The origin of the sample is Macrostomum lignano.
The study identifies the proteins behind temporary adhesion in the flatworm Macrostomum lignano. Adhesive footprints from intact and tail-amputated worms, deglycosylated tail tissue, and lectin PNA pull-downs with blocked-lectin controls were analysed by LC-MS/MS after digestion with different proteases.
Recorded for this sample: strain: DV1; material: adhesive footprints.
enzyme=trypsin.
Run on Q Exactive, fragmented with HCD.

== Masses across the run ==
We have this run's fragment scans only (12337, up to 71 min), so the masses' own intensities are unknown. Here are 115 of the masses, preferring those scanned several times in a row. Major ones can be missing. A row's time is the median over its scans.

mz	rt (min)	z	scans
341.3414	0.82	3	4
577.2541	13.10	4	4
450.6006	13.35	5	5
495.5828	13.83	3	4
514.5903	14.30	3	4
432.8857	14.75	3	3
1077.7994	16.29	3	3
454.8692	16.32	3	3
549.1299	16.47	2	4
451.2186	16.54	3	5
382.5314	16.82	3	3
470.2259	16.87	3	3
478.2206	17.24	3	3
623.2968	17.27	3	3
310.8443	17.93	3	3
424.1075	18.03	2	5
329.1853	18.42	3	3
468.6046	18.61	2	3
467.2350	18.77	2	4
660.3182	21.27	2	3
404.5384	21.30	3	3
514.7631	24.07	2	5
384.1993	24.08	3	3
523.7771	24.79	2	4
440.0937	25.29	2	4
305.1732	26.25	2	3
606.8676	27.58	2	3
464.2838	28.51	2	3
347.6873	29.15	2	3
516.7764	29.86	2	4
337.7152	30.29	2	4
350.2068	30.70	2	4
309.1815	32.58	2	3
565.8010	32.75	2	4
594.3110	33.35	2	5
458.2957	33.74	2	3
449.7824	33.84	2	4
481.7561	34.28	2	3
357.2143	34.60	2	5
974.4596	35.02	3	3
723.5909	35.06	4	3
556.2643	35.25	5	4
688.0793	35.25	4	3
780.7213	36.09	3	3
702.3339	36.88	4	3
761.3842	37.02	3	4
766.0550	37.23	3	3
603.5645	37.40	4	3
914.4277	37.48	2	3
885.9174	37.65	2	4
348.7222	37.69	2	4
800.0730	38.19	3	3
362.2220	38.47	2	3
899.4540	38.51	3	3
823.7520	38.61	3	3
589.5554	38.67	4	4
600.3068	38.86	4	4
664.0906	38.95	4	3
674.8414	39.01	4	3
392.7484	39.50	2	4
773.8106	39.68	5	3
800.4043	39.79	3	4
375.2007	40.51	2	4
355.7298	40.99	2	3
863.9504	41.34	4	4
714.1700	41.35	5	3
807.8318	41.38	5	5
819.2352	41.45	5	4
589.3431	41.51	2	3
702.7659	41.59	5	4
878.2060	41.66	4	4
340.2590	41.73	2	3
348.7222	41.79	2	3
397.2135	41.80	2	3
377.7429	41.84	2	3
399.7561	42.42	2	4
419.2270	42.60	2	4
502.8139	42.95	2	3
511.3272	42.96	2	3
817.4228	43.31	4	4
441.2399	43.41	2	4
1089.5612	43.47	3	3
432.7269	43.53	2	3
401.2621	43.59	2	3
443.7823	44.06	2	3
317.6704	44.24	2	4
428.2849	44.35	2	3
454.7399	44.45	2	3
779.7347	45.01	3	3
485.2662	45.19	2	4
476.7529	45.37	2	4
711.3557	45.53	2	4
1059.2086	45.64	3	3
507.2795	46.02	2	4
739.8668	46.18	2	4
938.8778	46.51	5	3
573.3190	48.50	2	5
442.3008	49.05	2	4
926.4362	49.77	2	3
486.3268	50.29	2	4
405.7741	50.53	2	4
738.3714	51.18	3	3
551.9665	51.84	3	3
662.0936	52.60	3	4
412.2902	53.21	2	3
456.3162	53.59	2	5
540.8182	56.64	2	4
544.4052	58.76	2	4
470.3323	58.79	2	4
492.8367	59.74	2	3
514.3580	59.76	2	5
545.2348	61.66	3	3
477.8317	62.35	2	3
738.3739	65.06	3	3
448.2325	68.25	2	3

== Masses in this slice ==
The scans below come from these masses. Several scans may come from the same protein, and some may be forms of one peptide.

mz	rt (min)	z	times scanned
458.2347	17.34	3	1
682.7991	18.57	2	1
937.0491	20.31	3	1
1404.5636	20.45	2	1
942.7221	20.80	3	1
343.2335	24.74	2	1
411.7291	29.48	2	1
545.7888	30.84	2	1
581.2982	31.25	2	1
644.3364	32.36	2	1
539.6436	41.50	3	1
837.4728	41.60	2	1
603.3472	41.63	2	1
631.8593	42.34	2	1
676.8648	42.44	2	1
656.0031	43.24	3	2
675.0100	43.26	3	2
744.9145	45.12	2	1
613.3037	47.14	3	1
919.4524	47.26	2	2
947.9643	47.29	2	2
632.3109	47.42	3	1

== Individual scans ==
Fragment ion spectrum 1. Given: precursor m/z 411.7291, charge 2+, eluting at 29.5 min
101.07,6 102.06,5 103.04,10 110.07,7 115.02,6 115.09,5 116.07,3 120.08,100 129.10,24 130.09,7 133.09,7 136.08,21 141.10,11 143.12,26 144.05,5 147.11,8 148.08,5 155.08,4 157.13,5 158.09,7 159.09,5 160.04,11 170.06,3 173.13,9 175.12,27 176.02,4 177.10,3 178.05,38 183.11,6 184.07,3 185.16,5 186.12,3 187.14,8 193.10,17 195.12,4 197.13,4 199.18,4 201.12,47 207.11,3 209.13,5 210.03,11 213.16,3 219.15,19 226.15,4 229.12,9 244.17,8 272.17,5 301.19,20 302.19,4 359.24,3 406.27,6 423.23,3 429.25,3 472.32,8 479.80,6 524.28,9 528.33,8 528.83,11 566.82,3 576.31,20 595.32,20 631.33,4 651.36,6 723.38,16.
Explained peaks:
147.11: y1 +K
244.17: y2 +P
301.19: y3 +G
429.25: y4 +Q
576.31: y5 +F
723.38: y6 +F
129.10: y1-H2O
130.09: y1-NH3
226.15: y2-H2O
219.15: a2
101.07: imm. Q
120.08: imm. F
Top candidate: VFFQGPK
Estimated confidence: near certain, 99%

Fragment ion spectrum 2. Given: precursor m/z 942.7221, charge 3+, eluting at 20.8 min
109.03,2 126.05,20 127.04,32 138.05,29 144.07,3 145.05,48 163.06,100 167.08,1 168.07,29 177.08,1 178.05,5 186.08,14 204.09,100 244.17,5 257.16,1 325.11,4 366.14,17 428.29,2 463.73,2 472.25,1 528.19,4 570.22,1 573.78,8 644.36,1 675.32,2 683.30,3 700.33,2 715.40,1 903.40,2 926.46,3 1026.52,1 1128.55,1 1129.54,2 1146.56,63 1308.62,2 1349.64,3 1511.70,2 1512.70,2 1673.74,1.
Explained peaks:
244.17: y2 +PK
428.29: y4 +AL
644.36: y6 +TD
715.40: y7 +A
700.33: b7
570.22: b6-NH3
683.30: b7-NH3
138.05: oxonium HexNAc fragment
144.07: oxonium HexNAc fragment
168.07: oxonium HexNAc-2H2O
186.08: oxonium HexNAc-H2O
204.09: oxonium HexNAc
366.14: oxonium HexHexNAc
472.25: Y0++
528.19: oxonium Hex2HexNAc
573.78: Y1++
675.32: Y2++
1146.56: Y1
1349.64: Y2
1511.70: Y3
1673.74: Y4
1512.70: Y3 M+1
Top candidate: NNATDALPK plus an N-glycan near 1882 Da; its composition is open, taking the precursor as the M+1 isotope peak
Estimated confidence: very likely, 90%

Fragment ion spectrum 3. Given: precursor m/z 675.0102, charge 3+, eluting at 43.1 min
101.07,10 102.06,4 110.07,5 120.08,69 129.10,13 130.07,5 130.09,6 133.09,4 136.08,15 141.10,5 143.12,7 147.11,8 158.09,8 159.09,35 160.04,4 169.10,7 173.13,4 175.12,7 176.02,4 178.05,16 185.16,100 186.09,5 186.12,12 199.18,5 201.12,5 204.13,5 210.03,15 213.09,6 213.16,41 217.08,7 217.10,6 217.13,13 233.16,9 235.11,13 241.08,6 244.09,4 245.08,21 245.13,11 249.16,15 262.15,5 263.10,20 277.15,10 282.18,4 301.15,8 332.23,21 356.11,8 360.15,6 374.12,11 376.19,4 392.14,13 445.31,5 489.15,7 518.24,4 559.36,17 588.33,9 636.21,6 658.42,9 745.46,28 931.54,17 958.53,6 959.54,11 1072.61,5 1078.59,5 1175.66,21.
Explained peaks:
147.11: y1 +K
332.23: y2 +K[Carbamidomethyl]
445.31: y3 +I
559.36: y4 +N
658.42: y5 +V
745.46: y6 +S
931.54: y7 +W
1175.66: y9 +PF
588.33: y9++
213.16: b2 +VL
129.10: y1-H2O
130.09: y1-NH3
185.16: a2
213.09: int DP
217.08: int DE-CO
217.13: int PF-CO
235.11: int FD-CO
245.08: int DE
245.13: int PF
263.10: int FD
301.15: int SVN
356.11: int DEE-H2O
360.15: int DPF
374.12: int DEE
376.19: int LFD
392.14: int FDE
489.15: int DEED
518.24: int PFWS
102.06: imm. E
120.08: imm. F
159.09: imm. W
Top candidate: VLFDEEDPFWSVNIK[Carbamidomethyl]K
Estimated confidence: likely, 75%

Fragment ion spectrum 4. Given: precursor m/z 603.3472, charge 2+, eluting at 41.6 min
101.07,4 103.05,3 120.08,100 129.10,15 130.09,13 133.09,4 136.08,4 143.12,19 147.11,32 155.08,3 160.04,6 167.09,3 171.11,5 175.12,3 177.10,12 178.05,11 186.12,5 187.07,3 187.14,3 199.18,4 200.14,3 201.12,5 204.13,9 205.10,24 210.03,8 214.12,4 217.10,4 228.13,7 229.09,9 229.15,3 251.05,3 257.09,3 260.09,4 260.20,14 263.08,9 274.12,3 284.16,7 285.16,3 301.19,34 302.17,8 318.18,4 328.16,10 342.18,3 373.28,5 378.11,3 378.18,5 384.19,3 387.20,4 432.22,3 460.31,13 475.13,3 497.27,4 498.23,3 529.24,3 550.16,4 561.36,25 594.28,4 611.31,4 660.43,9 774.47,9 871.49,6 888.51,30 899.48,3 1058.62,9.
Explained peaks:
147.11: y1 +K
260.20: y2 +I
373.28: y3 +L
460.31: y4 +S
561.36: y5 +T
660.43: y6 +V
774.47: y7 +N
888.51: y8 +N
1058.62: y10 +GI
205.10: b2 +FG
318.18: b3 +I
432.22: b4 +N
129.10: y1-H2O
130.09: y1-NH3
871.49: y8-NH3
529.24: b5-NH3
177.10: a2
143.12: int GI-CO
171.11: int GI
186.12: int NV-CO
200.14: int IN-CO
201.12: int VT
214.12: int NV
228.13: int IN
229.09: int NN
284.16: int TSL-H2O
285.16: int GIN
302.17: int TSL
328.16: int NNV
342.18: int INN
120.08: imm. F
Top candidate: FGINNVTSLIK
Estimated confidence: near certain, 99%

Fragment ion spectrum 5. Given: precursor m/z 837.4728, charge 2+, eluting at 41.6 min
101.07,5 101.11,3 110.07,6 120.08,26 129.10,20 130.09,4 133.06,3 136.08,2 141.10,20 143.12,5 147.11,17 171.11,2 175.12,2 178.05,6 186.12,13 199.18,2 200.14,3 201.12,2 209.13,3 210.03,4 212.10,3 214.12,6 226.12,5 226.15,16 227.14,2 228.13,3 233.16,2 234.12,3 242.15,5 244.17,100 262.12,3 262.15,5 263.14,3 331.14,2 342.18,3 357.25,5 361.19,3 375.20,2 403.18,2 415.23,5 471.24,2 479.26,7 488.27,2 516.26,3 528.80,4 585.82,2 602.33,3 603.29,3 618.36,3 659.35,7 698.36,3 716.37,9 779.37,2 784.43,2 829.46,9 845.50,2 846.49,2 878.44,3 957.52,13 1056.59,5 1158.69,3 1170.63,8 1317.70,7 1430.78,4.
Explained peaks:
147.11: y1 +K
244.17: y2 +P
357.25: y3 +I
618.36: y5 +NF
1158.69: y10
403.18: b3 +K[Carbamidomethyl]GC[Carbamidomethyl]
516.26: b4 +L
603.29: b5 +S
716.37: b6 +L
829.46: b7 +L
415.23: b7++
957.52: b8 +Q
479.26: b8++
1056.59: b9 +V
528.80: b9++
1170.63: b10 +N
585.82: b10++
1317.70: b11 +F
659.35: b11++
1430.78: b12 +I
129.10: y1-H2O
130.09: y1-NH3
226.15: y2-H2O
227.14: y2-NH3
226.12: b2-NH3
698.36: b6-H2O
488.27: a4
186.12: int VN-CO
200.14: int QV-CO
201.12: int LS
214.12: int VN
228.13: int QV
234.12: int NF-CO
242.15: int LQ
262.12: int NF
331.14: int GC[Carbamidomethyl]L
342.18: int QVN
361.19: int VNF
375.20: int NFI
101.07: imm. Q
101.11: imm. K
120.08: imm. F
Top candidate: K[Carbamidomethyl]GC[Carbamidomethyl]LSLLQVNFIPK
Estimated confidence: likely, 70%
Alternatives: [Carbamidomethyl]-KGC[Carbamidomethyl]LSLLQVNFIPK (long shot, 15%)

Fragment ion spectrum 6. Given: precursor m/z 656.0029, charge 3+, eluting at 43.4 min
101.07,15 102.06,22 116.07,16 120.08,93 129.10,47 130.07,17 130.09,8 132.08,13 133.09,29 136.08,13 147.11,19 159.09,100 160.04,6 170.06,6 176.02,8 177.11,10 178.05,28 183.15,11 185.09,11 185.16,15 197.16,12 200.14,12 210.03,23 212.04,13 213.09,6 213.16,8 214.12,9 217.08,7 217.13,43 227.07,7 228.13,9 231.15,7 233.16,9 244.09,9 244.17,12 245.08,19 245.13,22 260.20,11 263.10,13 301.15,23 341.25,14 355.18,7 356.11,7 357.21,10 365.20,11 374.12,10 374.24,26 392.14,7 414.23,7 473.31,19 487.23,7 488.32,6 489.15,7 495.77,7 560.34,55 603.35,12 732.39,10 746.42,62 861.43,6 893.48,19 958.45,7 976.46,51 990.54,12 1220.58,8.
Explained peaks:
147.11: y1 +K
260.20: y2 +I
374.24: y3 +N
473.31: y4 +V
560.34: y5 +S
746.42: y6 +W
893.48: y7 +F
990.54: y8 +P
495.77: y8++
341.25: b3 +KVL
488.32: b4 +F
603.35: b5 +D
732.39: b6 +E
861.43: b7 +E
976.46: b8 +D
1220.58: b10 +PF
129.10: y1-H2O
130.09: y1-NH3
357.21: y3-NH3
365.20: y6-NH3++
958.45: b8-H2O
185.09: int DP-CO
185.16: int VL-CO
200.14: int NI-CO
213.09: int DP
213.16: int VL
214.12: int VN
217.08: int DE-CO
217.13: int PF-CO
227.07: int DE-H2O
228.13: int NI
245.08: int DE
245.13: int PF
263.10: int FD
301.15: int SVN
356.11: int DEE-H2O
374.12: int DEE
392.14: int FDE
414.23: int SVNI
487.23: int WSVN
489.15: int DEED
102.06: imm. E
120.08: imm. F
159.09: imm. W
Top candidate: KVLFDEEDPFWSVNIK
Estimated confidence: near certain, 99%

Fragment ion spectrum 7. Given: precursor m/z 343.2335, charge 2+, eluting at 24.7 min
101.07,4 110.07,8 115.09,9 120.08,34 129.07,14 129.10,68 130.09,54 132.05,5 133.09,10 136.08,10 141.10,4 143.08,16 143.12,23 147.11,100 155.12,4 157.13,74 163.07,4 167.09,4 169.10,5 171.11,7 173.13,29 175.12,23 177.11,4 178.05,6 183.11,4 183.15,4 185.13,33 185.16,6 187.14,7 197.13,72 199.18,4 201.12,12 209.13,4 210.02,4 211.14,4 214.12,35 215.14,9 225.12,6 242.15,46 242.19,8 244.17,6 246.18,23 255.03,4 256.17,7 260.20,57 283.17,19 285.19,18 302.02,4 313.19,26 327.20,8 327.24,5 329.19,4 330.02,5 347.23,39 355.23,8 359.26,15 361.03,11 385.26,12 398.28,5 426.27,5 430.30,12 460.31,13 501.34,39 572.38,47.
Explained peaks:
147.11: y1 +K
260.20: y2 +L
359.26: y3 +V
430.30: y4 +A
501.34: y5 +A
572.38: y6 +A
185.13: b2 +LA
256.17: b3 +A
327.20: b4 +A
426.27: b5 +V
129.10: y1-H2O
130.09: y1-NH3
242.19: y2-H2O
157.13: a2
398.28: a5
214.12: int AAA
242.15: int AAV
313.19: int AAAV
355.23: int AAVL
Top candidate: LAAAVLK
Estimated confidence: likely, 70%
Alternatives: IAAAVLK (long shot, 30%)

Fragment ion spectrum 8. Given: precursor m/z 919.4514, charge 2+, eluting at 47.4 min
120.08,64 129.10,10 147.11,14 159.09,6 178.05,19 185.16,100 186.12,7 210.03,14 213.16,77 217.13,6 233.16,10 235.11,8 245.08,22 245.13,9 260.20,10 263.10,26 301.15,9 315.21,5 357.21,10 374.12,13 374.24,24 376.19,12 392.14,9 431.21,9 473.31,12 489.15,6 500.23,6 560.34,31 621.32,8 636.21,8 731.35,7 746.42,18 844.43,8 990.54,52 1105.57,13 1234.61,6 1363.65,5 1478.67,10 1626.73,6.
Compared with scan 6, this peptide measures about 128.10 Da lighter. Recurring here: that scan's y1, y2, y3, y4, y5, y6 and y8. Shifted by that mass: that scan's b3 to 213.16 (b2 here).
Explained peaks:
147.11: y1 +K
260.20: y2 +I
374.24: y3 +N
473.31: y4 +V
560.34: y5 +S
746.42: y6 +W
990.54: y8 +PF
1105.57: y9 +D
1234.61: y10 +E
1363.65: y11 +E
1478.67: y12 +D
213.16: b2 +VL
129.10: y1-H2O
357.21: y3-NH3
185.16: a2
217.13: int PF-CO
235.11: int FD-CO
245.08: int DE
245.13: int PF
263.10: int FD
301.15: int SVN
374.12: int DEE
376.19: int LFD
392.14: int FDE
431.21: int PFW
489.15: int DEED
731.35: int PFWSVN
120.08: imm. F
159.09: imm. W
Top candidate: VLFDEEDPFWSVNIK
Estimated confidence: near certain, 99%

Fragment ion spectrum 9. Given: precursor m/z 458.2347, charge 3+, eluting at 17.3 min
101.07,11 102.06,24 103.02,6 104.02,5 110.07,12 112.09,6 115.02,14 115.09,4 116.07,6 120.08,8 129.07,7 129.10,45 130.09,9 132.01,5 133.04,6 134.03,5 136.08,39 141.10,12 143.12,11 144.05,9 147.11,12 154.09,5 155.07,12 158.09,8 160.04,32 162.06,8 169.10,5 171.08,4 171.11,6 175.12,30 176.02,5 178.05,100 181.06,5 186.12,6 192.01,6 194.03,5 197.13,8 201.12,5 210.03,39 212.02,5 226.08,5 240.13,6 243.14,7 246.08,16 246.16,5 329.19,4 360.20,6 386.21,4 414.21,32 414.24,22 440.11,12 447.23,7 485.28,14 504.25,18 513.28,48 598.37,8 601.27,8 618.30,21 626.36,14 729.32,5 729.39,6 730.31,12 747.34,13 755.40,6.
Explained peaks:
175.12: y1 +R
246.16: y2 +A
360.20: y3 +N
447.23: y4 +S
504.25: y5 +G
618.30: y6 +N
747.34: y7 +E
414.21: b4
513.28: b5 +V
626.36: b6 +I
755.40: b7 +E
158.09: y1-NH3
601.27: y6-NH3
729.32: y7-H2O
730.31: y7-NH3
386.21: a4
485.28: a5
598.37: a6
102.06: imm. E
112.09: imm. R-NH3
Top candidate: ARGEVIENGSNAR
Estimated confidence: near certain, 99%

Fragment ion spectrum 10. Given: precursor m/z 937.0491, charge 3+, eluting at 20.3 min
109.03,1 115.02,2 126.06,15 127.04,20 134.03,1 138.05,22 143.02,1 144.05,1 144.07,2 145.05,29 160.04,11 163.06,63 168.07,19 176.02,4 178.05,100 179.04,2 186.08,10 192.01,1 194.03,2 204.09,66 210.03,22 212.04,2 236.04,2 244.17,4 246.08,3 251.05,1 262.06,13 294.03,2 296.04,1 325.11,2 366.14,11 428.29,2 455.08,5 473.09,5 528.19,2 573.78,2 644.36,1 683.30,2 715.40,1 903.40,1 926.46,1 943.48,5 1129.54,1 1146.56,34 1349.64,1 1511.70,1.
Explained peaks:
244.17: y2 +PK
428.29: y4 +AL
644.36: y6 +TD
715.40: y7 +A
683.30: b7-NH3
138.05: oxonium HexNAc fragment
144.07: oxonium HexNAc fragment
168.07: oxonium HexNAc-2H2O
186.08: oxonium HexNAc-H2O
204.09: oxonium HexNAc
366.14: oxonium HexHexNAc
528.19: oxonium Hex2HexNAc
573.78: Y1++
943.48: Y0
1146.56: Y1
1349.64: Y2
1511.70: Y3
Top candidate: NN[Glycan:HexNAc2Hex9]ATDALPK isolated at M+1
Estimated confidence: very likely, 90%

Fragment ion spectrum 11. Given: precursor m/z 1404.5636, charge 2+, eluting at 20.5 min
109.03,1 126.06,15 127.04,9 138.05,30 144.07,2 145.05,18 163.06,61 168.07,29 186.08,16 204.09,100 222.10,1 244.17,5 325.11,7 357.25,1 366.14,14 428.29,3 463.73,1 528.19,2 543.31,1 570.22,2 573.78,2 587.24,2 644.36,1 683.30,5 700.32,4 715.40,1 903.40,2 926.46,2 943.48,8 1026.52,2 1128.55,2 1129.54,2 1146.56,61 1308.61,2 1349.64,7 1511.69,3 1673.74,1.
Explained peaks:
244.17: y2 +PK
357.25: y3 +L
428.29: y4 +A
543.31: y5 +D
644.36: y6 +T
715.40: y7 +A
587.24: b6
700.32: b7 +L
570.22: b6-NH3
683.30: b7-NH3
138.05: oxonium HexNAc fragment
144.07: oxonium HexNAc fragment
168.07: oxonium HexNAc-2H2O
186.08: oxonium HexNAc-H2O
204.09: oxonium HexNAc
366.14: oxonium HexHexNAc
528.19: oxonium Hex2HexNAc
573.78: Y1++
943.48: Y0
1146.56: Y1
1349.64: Y2
1511.69: Y3
1673.74: Y4
Top candidate: NN[Glycan:HexNAc2Hex9]ATDALPK
Estimated confidence: very likely, 90%

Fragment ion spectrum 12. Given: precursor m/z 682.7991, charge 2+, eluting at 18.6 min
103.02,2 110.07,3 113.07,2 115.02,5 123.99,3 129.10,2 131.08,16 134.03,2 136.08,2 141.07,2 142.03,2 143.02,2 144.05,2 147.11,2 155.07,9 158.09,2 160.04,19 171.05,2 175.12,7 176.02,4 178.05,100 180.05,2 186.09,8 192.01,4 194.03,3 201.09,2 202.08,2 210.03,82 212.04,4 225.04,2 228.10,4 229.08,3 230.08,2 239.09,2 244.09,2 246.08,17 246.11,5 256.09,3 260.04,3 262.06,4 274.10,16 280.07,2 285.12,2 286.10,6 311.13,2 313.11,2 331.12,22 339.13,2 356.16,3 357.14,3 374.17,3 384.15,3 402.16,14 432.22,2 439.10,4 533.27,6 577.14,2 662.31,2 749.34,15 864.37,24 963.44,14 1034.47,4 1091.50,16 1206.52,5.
Explained peaks:
175.12: y1 +R
432.22: y4 +GAE
533.27: y5 +T
662.31: y6 +E
749.34: y7 +S
864.37: y8 +D
963.44: y9 +V
1034.47: y10 +A
1091.50: y11 +G
1206.52: y12 +D
274.10: b2 +[Carbamidomethyl]-TD
331.12: b3 +G
402.16: b4 +A
158.09: y1-NH3
256.09: b2-H2O
313.11: b3-H2O
384.15: b4-H2O
131.08: a1
246.11: a2
374.17: a4
244.09: int DGA
Top candidate: [Carbamidomethyl]-TDGAVDSETGAER
Estimated confidence: very likely, 85%

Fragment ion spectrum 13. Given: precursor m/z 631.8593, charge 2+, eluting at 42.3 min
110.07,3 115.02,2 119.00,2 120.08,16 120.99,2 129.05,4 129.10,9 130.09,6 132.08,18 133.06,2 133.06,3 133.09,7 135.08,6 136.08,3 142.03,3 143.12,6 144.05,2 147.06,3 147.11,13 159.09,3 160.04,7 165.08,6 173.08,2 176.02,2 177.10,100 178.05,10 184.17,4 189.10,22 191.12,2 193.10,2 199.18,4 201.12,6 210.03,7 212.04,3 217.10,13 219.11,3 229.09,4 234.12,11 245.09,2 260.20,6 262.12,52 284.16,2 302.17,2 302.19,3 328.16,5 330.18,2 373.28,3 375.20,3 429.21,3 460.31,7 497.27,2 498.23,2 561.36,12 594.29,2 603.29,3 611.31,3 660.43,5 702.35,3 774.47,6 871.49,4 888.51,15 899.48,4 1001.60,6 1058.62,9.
Against scan 4, the neutral mass is about 57.02 Da heavier. Recurring here: scan 4's y2, y3, y4, y5, y6, y7, y8 and y10. Shifted by that mass: that scan's b2 to 262.12, b3 to 375.20.
Explained peaks:
147.11: y1 +K
260.20: y2 +I
373.28: y3 +L
460.31: y4 +S
561.36: y5 +T
660.43: y6 +V
774.47: y7 +N
888.51: y8 +N
1001.60: y9 +I
1058.62: y10 +G
262.12: b2 +[Carbamidomethyl]-FG
375.20: b3 +I
603.29: b5 +NN
702.35: b6 +V
129.10: y1-H2O
130.09: y1-NH3
871.49: y8-NH3
177.10: a1
234.12: a2
201.12: int VT
229.09: int NN
284.16: int TSL-H2O
302.17: int TSL
328.16: int NNV
429.21: int NNVT
120.08: imm. F
Top candidate: [Carbamidomethyl]-FGINNVTSLIK
Estimated confidence: very likely, 85%

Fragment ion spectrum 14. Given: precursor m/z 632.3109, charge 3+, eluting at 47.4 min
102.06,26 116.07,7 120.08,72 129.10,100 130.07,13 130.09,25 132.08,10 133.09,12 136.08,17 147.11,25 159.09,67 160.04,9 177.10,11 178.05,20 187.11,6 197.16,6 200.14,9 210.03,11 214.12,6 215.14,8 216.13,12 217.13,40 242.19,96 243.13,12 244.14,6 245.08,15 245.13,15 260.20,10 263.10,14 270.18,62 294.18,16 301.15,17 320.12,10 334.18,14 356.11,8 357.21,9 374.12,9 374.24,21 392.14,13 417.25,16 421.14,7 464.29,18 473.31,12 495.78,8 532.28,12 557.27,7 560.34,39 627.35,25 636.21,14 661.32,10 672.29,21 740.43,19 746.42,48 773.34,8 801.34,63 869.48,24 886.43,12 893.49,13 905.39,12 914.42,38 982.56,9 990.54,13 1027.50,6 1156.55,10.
Relative to scan 8, the neutral mass is about 57.02 Da heavier. Shared peaks include scan 8's y1, y2, y3, y4, y5, y6 and y8. Shifted by that mass: scan 8's b2 to 270.18.
Explained peaks:
147.11: y1 +K
260.20: y2 +I
374.24: y3 +N
473.31: y4 +V
560.34: y5 +S
746.42: y6 +W
893.49: y7 +F
990.54: y8 +P
495.78: y8++
270.18: b2 +[Carbamidomethyl]-VL
417.25: b3 +F
532.28: b4 +D
661.32: b5 +E
905.39: b7 +ED
130.09: y1-NH3
357.21: y3-NH3
129.10: a1
242.19: a2
187.11: int SV
214.12: int VN
217.13: int PF-CO
245.08: int DE
245.13: int PF
263.10: int FD
301.15: int SVN
356.11: int DEE-H2O
374.12: int DEE
392.14: int FDE
102.06: imm. E
120.08: imm. F
159.09: imm. W
Top candidate: [Carbamidomethyl]-VLFDEEDPFWSVNIK
Estimated confidence: likely, 70%

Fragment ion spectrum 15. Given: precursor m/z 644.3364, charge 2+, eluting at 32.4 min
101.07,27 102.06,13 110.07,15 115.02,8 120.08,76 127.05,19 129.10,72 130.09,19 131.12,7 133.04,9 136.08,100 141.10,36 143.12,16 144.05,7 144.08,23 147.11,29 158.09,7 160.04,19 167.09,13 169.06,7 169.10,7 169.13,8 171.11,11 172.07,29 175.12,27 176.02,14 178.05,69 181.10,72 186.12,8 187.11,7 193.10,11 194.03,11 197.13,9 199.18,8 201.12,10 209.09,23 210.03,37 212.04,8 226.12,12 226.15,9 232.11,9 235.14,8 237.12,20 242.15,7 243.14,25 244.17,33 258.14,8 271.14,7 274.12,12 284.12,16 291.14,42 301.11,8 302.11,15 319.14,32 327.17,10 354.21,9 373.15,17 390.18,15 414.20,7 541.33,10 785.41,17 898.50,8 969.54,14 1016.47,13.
Explained peaks:
147.11: y1 +K
244.17: y2 +P
785.41: y7
898.50: y8 +I
969.54: y9 +A
172.07: b1 +[Carbamidomethyl]-N
319.14: b2 +F
390.18: b3 +A
129.10: y1-H2O
130.09: y1-NH3
226.15: y2-H2O
354.21: y3-H2O
302.11: b2-NH3
373.15: b3-NH3
144.08: a1
291.14: a2
242.15: int AIG
301.11: int GQD
414.20: int IGQD
101.07: imm. Q
120.08: imm. F
Top candidate: [Carbamidomethyl]-NFAIGQDIQPK
Estimated confidence: likely, 70%

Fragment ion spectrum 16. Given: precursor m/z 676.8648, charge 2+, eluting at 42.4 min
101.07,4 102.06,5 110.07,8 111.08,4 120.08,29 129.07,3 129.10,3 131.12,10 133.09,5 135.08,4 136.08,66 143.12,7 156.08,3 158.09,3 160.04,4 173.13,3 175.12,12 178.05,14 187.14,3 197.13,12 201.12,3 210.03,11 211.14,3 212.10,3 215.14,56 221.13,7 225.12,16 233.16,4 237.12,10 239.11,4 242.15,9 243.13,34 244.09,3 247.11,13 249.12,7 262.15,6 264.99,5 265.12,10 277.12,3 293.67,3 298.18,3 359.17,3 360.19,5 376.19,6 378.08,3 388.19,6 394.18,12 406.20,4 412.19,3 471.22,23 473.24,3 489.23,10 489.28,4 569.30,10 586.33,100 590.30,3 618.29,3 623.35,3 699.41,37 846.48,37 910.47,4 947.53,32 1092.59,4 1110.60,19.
Explained peaks:
175.12: y1 +R
376.19: y3 +SN
489.28: y4 +L
586.33: y5 +P
293.67: y5++
699.41: y6 +L
846.48: y7 +F
947.53: y8 +T
1110.60: y9 +Y
243.13: b2 +EL
406.20: b3 +Y
158.09: y1-NH3
359.17: y3-NH3
569.30: y5-NH3
1092.59: y9-H2O
225.12: b2-H2O
388.19: b3-H2O
489.23: b4-H2O
102.06: a1
215.14: a2
173.13: int LS-CO
201.12: int LS
211.14: int LP
221.13: int TF-CO
237.12: int YT-CO
247.11: int YT-H2O
249.12: int TF
265.12: int YT
298.18: int PLS
394.18: int YTF-H2O
412.19: int YTF
120.08: imm. F
136.08: imm. Y
Top candidate: ELYTFLPLSNR
Estimated confidence: near certain, 99%

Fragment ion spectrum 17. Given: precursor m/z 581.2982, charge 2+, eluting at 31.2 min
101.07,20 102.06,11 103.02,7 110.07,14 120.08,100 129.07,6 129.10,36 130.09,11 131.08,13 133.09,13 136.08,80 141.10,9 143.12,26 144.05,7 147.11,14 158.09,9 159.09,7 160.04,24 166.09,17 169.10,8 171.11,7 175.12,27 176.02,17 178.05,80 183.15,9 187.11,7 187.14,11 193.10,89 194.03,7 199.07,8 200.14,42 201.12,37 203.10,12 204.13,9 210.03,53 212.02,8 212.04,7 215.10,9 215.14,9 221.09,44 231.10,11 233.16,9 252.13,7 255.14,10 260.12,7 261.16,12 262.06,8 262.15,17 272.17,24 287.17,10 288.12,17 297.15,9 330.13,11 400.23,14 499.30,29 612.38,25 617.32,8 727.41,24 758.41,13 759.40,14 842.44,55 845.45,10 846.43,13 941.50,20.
Explained peaks:
175.12: y1 +R
272.17: y2 +P
400.23: y3 +Q
499.30: y4 +V
612.38: y5 +I
727.41: y6 +D
842.44: y7 +D
941.50: y8 +V
221.09: b2 +GY
158.09: y1-NH3
255.14: y2-NH3
193.10: a2
330.13: int VDD
101.07: imm. Q
136.08: imm. Y
Top candidate: GYVDDIVQPR
Estimated confidence: near certain, 99%

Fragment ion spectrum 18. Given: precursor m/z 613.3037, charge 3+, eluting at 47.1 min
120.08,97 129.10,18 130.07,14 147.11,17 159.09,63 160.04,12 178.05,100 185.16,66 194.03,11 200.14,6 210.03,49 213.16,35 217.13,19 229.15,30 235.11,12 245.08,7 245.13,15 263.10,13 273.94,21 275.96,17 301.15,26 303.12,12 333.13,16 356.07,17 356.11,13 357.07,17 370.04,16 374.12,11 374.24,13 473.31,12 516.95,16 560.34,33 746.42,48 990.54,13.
Same neutral mass as scan 8, at another charge and at about the same time. Recurring here: that scan's b2, y1, y3, y4, y5, y6 and y8.
Explained peaks:
147.11: y1 +K
374.24: y3 +NI
473.31: y4 +V
560.34: y5 +S
746.42: y6 +W
990.54: y8 +PF
213.16: b2 +VL
129.10: y1-H2O
185.16: a2
217.13: int PF-CO
235.11: int FD-CO
245.08: int DE
245.13: int PF
263.10: int FD
301.15: int SVN
356.11: int DEE-H2O
374.12: int DEE
120.08: imm. F
159.09: imm. W
Top candidate: VLFDEEDPFWSVNIK
Estimated confidence: near certain, 99%

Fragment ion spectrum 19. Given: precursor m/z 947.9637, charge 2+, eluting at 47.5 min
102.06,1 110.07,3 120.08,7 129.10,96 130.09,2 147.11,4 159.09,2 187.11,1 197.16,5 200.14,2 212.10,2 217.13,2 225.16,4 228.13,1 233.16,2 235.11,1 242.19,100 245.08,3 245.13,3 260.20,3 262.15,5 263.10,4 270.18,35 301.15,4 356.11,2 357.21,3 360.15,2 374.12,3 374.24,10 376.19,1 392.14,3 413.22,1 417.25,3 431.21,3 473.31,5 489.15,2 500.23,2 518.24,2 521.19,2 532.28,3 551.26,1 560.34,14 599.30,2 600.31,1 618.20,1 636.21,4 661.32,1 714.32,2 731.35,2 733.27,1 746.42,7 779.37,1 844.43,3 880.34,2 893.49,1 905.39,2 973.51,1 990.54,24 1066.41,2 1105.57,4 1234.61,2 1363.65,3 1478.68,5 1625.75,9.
Against scan 18, this peptide measures about 57.02 Da heavier. Recurring here: that scan's y1, y3, y4, y5, y6 and y8. Shifted by that mass: scan 18's b2 to 270.18.
Explained peaks:
147.11: y1 +K
260.20: y2 +I
374.24: y3 +N
473.31: y4 +V
560.34: y5 +S
746.42: y6 +W
893.49: y7 +F
990.54: y8 +P
1105.57: y9 +D
1234.61: y10 +E
1363.65: y11 +E
1478.68: y12 +D
1625.75: y13 +F
270.18: b2 +[Carbamidomethyl]-VL
417.25: b3 +F
532.28: b4 +D
661.32: b5 +E
905.39: b7 +ED
130.09: y1-NH3
357.21: y3-NH3
973.51: y8-NH3
129.10: a1
242.19: a2
187.11: int SV
200.14: int NI-CO
217.13: int PF-CO
228.13: int NI
235.11: int FD-CO
245.08: int DE
245.13: int PF
263.10: int FD
301.15: int SVN
356.11: int DEE-H2O
360.15: int DPF
374.12: int DEE
376.19: int LFD
392.14: int FDE
431.21: int PFW
489.15: int DEED
518.24: int PFWS
521.19: int FDEE
731.35: int PFWSVN
102.06: imm. E
120.08: imm. F
159.09: imm. W
Top candidate: [Carbamidomethyl]-VLFDEEDPFWSVNIK
Estimated confidence: likely, 70%

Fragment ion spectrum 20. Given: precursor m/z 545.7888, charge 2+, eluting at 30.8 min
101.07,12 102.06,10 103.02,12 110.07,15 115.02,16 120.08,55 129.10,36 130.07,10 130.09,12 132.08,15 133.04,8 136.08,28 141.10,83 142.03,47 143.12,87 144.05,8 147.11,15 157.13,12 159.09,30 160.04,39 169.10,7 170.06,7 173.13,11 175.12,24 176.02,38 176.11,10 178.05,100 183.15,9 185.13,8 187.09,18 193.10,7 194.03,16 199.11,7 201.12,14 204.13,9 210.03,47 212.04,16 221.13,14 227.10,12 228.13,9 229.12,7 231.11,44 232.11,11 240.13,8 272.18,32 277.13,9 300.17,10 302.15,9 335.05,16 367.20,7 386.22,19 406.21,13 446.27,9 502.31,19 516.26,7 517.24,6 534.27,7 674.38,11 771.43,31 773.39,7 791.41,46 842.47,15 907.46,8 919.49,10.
Explained peaks:
147.11: y1 +K
406.21: y3 +C[Carbamidomethyl]V
534.27: y4 +Q
791.41: y7 +GTV
300.17: b2 +LW
129.10: y1-H2O
130.09: y1-NH3
516.26: y4-H2O
517.24: y4-NH3
773.39: y7-H2O
272.18: a2
101.07: imm. Q
133.04: imm. C(cam)
159.09: imm. W
Top candidate: LWGTVQC[Carbamidomethyl]VK
Estimated confidence: very likely, 90%
Another precursor seems to contribute: FTAPEVTAVR (2+, m/z 545.80): y1 175.12, y4 446.27, y6 674.38, y7 771.43, y8 842.47

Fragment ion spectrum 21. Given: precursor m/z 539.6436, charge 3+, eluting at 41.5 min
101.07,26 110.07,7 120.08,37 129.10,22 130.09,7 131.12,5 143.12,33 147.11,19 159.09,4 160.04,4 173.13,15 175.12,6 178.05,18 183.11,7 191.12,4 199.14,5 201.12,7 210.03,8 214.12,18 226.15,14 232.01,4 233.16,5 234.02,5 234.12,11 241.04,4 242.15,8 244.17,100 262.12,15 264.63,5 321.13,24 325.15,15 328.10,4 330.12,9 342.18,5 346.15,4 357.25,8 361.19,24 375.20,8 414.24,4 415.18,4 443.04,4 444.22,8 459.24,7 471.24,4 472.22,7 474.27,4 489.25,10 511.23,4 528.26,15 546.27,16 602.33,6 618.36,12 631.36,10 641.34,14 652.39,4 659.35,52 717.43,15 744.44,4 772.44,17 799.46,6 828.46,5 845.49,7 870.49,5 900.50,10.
Explained peaks:
147.11: y1 +K
244.17: y2 +P
357.25: y3 +I
618.36: y5 +NF
717.43: y6 +V
845.49: y7 +Q
346.15: b3 +KGC[Carbamidomethyl]
459.24: b4 +L
546.27: b5 +S
659.35: b6 +L
772.44: b7 +L
900.50: b8 +Q
129.10: y1-H2O
130.09: y1-NH3
226.15: y2-H2O
828.46: y7-NH3
528.26: b5-H2O
264.63: b5-H2O++
641.34: b6-H2O
631.36: a6
744.44: a7
173.13: int LS-CO
183.11: int LS-H2O
201.12: int LS
214.12: int VN
234.12: int NF-CO
242.15: int LQ
262.12: int NF
342.18: int QVN
361.19: int VNF
375.20: int NFI
474.27: int VNFI
489.25: int QVNF
101.07: imm. Q
120.08: imm. F
Top candidate: KGC[Carbamidomethyl]LSLLQVNFIPK
Estimated confidence: near certain, 99%

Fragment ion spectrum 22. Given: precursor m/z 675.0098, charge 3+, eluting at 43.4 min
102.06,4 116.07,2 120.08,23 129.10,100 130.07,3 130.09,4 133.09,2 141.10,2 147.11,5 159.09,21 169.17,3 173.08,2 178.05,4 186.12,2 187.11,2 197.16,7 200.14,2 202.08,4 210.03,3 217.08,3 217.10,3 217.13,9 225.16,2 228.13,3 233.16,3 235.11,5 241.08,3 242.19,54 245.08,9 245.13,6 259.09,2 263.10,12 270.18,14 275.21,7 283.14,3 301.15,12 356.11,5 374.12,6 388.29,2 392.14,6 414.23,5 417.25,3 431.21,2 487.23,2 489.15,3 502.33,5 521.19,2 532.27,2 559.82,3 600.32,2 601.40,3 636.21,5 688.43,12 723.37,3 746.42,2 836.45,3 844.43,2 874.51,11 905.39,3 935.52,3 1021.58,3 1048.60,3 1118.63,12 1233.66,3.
Explained peaks:
147.11: y1 +K
275.21: y2 +K
388.29: y3 +I
502.33: y4 +N
601.40: y5 +V
688.43: y6 +S
874.51: y7 +W
1021.58: y8 +F
1118.63: y9 +P
559.82: y9++
1233.66: y10 +D
270.18: b2 +[Carbamidomethyl]-VL
417.25: b3 +F
532.27: b4 +D
905.39: b7 +EED
130.09: y1-NH3
129.10: a1
242.19: a2
187.11: int SV
200.14: int NI-CO
217.08: int DE-CO
217.13: int PF-CO
228.13: int NI
235.11: int FD-CO
241.08: int EE-H2O
245.08: int DE
245.13: int PF
259.09: int EE
263.10: int FD
283.14: int SVN-H2O
301.15: int SVN
356.11: int DEE-H2O
374.12: int DEE
392.14: int FDE
414.23: int SVNI
431.21: int PFW
487.23: int WSVN
489.15: int DEED
521.19: int FDEE
102.06: imm. E
120.08: imm. F
159.09: imm. W
Top candidate: [Carbamidomethyl]-VLFDEEDPFWSVNIKK
Estimated confidence: likely, 70%

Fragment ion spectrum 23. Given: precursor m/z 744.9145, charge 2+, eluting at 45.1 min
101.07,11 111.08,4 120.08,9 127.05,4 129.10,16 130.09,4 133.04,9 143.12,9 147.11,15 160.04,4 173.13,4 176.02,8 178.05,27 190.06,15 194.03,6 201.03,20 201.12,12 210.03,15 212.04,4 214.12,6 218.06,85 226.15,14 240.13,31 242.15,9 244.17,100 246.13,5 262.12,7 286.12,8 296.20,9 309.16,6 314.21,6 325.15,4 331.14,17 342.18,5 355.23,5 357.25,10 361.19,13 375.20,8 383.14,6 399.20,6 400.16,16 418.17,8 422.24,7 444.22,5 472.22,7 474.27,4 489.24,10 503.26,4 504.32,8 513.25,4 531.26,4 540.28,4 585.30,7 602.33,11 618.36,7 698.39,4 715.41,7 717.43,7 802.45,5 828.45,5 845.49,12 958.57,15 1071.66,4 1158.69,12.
Compared with scan 21, the neutral mass is about 128.09 Da lighter. Shared peaks include that scan's y1, y2, y3, y5, y6 and y7. Moved by the same mass: scan 21's b3 to 218.06 (b2 here), b4 to 331.14 (b3 here), b5 to 418.17 (b4 here), b6 to 531.26 (b5 here).
Explained peaks:
147.11: y1 +K
244.17: y2 +P
357.25: y3 +I
504.32: y4 +F
618.36: y5 +N
717.43: y6 +V
845.49: y7 +Q
958.57: y8 +L
1071.66: y9 +L
1158.69: y10 +S
218.06: b2 +GC[Carbamidomethyl]
331.14: b3 +L
418.17: b4 +S
531.26: b5 +L
129.10: y1-H2O
130.09: y1-NH3
226.15: y2-H2O
828.45: y7-NH3
400.16: b4-H2O
513.25: b5-H2O
190.06: a2
503.26: a5
173.13: int LS-CO
201.12: int LS
214.12: int VN
242.15: int LQ
262.12: int NF
296.20: int LSL-H2O
314.21: int LSL
342.18: int QVN
355.23: int LLQ
361.19: int VNF
375.20: int NFI
474.27: int VNFI
489.24: int QVNF
101.07: imm. Q
120.08: imm. F
133.04: imm. C(cam)
Top candidate: GC[Carbamidomethyl]LSLLQVNFIPK
Estimated confidence: near certain, 99%

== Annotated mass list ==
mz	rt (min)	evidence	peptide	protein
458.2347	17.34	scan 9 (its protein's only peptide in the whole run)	ARGEVIENGSNAR	MD-2-related lipid-recognition domain-containing protein (A0A267GAH4) (rests on one peptide)
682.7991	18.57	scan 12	[Carbamidomethyl]-TDGAVDSETGAER	Vitellogenin domain-containing protein (A0A1I8JCU4)
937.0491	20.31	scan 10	NN[Glycan:HexNAc2Hex9]ATDALPK isolated at M+1	Vitellogenin domain-containing protein (A0A1I8JCU4)
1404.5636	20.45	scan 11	NN[Glycan:HexNAc2Hex9]ATDALPK	Vitellogenin domain-containing protein (A0A1I8JCU4)
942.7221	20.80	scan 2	NNATDALPK, glycosylated (about 1882 Da of glycan, composition uncertain), taking the precursor as the M+1 isotope peak	Vitellogenin domain-containing protein (A0A1I8JCU4)
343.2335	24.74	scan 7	LAAAVLK (I or L uncertain)	Pyruvate carboxylase (A0A1I8GUR2)
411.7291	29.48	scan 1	VFFQGPK	Pyruvate carboxylase (A0A1I8GUR2)
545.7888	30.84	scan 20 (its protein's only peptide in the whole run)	LWGTVQC[Carbamidomethyl]VK	Uncharacterized protein (A0A267FDT6) (rests on one peptide)
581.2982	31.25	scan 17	GYVDDIVQPR	Propionyl-CoA carboxylase beta chain, mitochondrial (A0A267E0L9)
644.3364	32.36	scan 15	[Carbamidomethyl]-NFAIGQDIQPK (uncertain)	60S ribosomal protein L7a (A0A267FBS2), if the peptide is right
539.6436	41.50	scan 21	KGC[Carbamidomethyl]LSLLQVNFIPK	Vitellogenin domain-containing protein (A0A1I8JCU4)
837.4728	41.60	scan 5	K[Carbamidomethyl]GC[Carbamidomethyl]LSLLQVNFIPK (site uncertain)	Vitellogenin domain-containing protein (A0A1I8JCU4)
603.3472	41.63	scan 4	FGINNVTSLIK	60S ribosomal protein L7a (A0A267FBS2)
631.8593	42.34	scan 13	[Carbamidomethyl]-FGINNVTSLIK	60S ribosomal protein L7a (A0A267FBS2)
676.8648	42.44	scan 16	ELYTFLPLSNR	Propionyl-CoA carboxylase beta chain, mitochondrial (A0A267E0L9)
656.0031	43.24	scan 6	KVLFDEEDPFWSVNIK	Vitellogenin domain-containing protein (A0A1I8JCU4)
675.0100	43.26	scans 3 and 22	VLFDEEDPFWSVNIK[Carbamidomethyl]K (uncertain)	Vitellogenin domain-containing protein (A0A1I8JCU4), if the peptide is right
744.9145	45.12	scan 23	GC[Carbamidomethyl]LSLLQVNFIPK	Vitellogenin domain-containing protein (A0A1I8JCU4)
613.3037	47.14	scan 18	VLFDEEDPFWSVNIK	Vitellogenin domain-containing protein (A0A1I8JCU4)
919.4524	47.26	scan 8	VLFDEEDPFWSVNIK	Vitellogenin domain-containing protein (A0A1I8JCU4)
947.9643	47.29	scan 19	[Carbamidomethyl]-VLFDEEDPFWSVNIK (uncertain)	Vitellogenin domain-containing protein (A0A1I8JCU4), if the peptide is right
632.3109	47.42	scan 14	[Carbamidomethyl]-VLFDEEDPFWSVNIK (uncertain)	Vitellogenin domain-containing protein (A0A1I8JCU4), if the peptide is right

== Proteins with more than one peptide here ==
- Scans 1 and 7: 2 peptides of Pyruvate carboxylase (A0A1I8GUR2). These scans cover residues 971-977 and 1047-1053 of its 1188 residues.
- Scans 2, 5, 6, 8, 10, 11, 12, 18, 21 and 23: 6 peptides of Vitellogenin domain-containing protein (A0A1I8JCU4). These scans cover residues 63-75, 89-97 and 138-167 of its 2081 residues. Scans 3, 14, 19 and 22 may belong here too.
- Scans 16 and 17: 2 peptides of Propionyl-CoA carboxylase beta chain, mitochondrial (BOX15_Mlig032628g2, A0A267E0L9). These scans cover residues 272-282 and 498-507 of its 537 residues.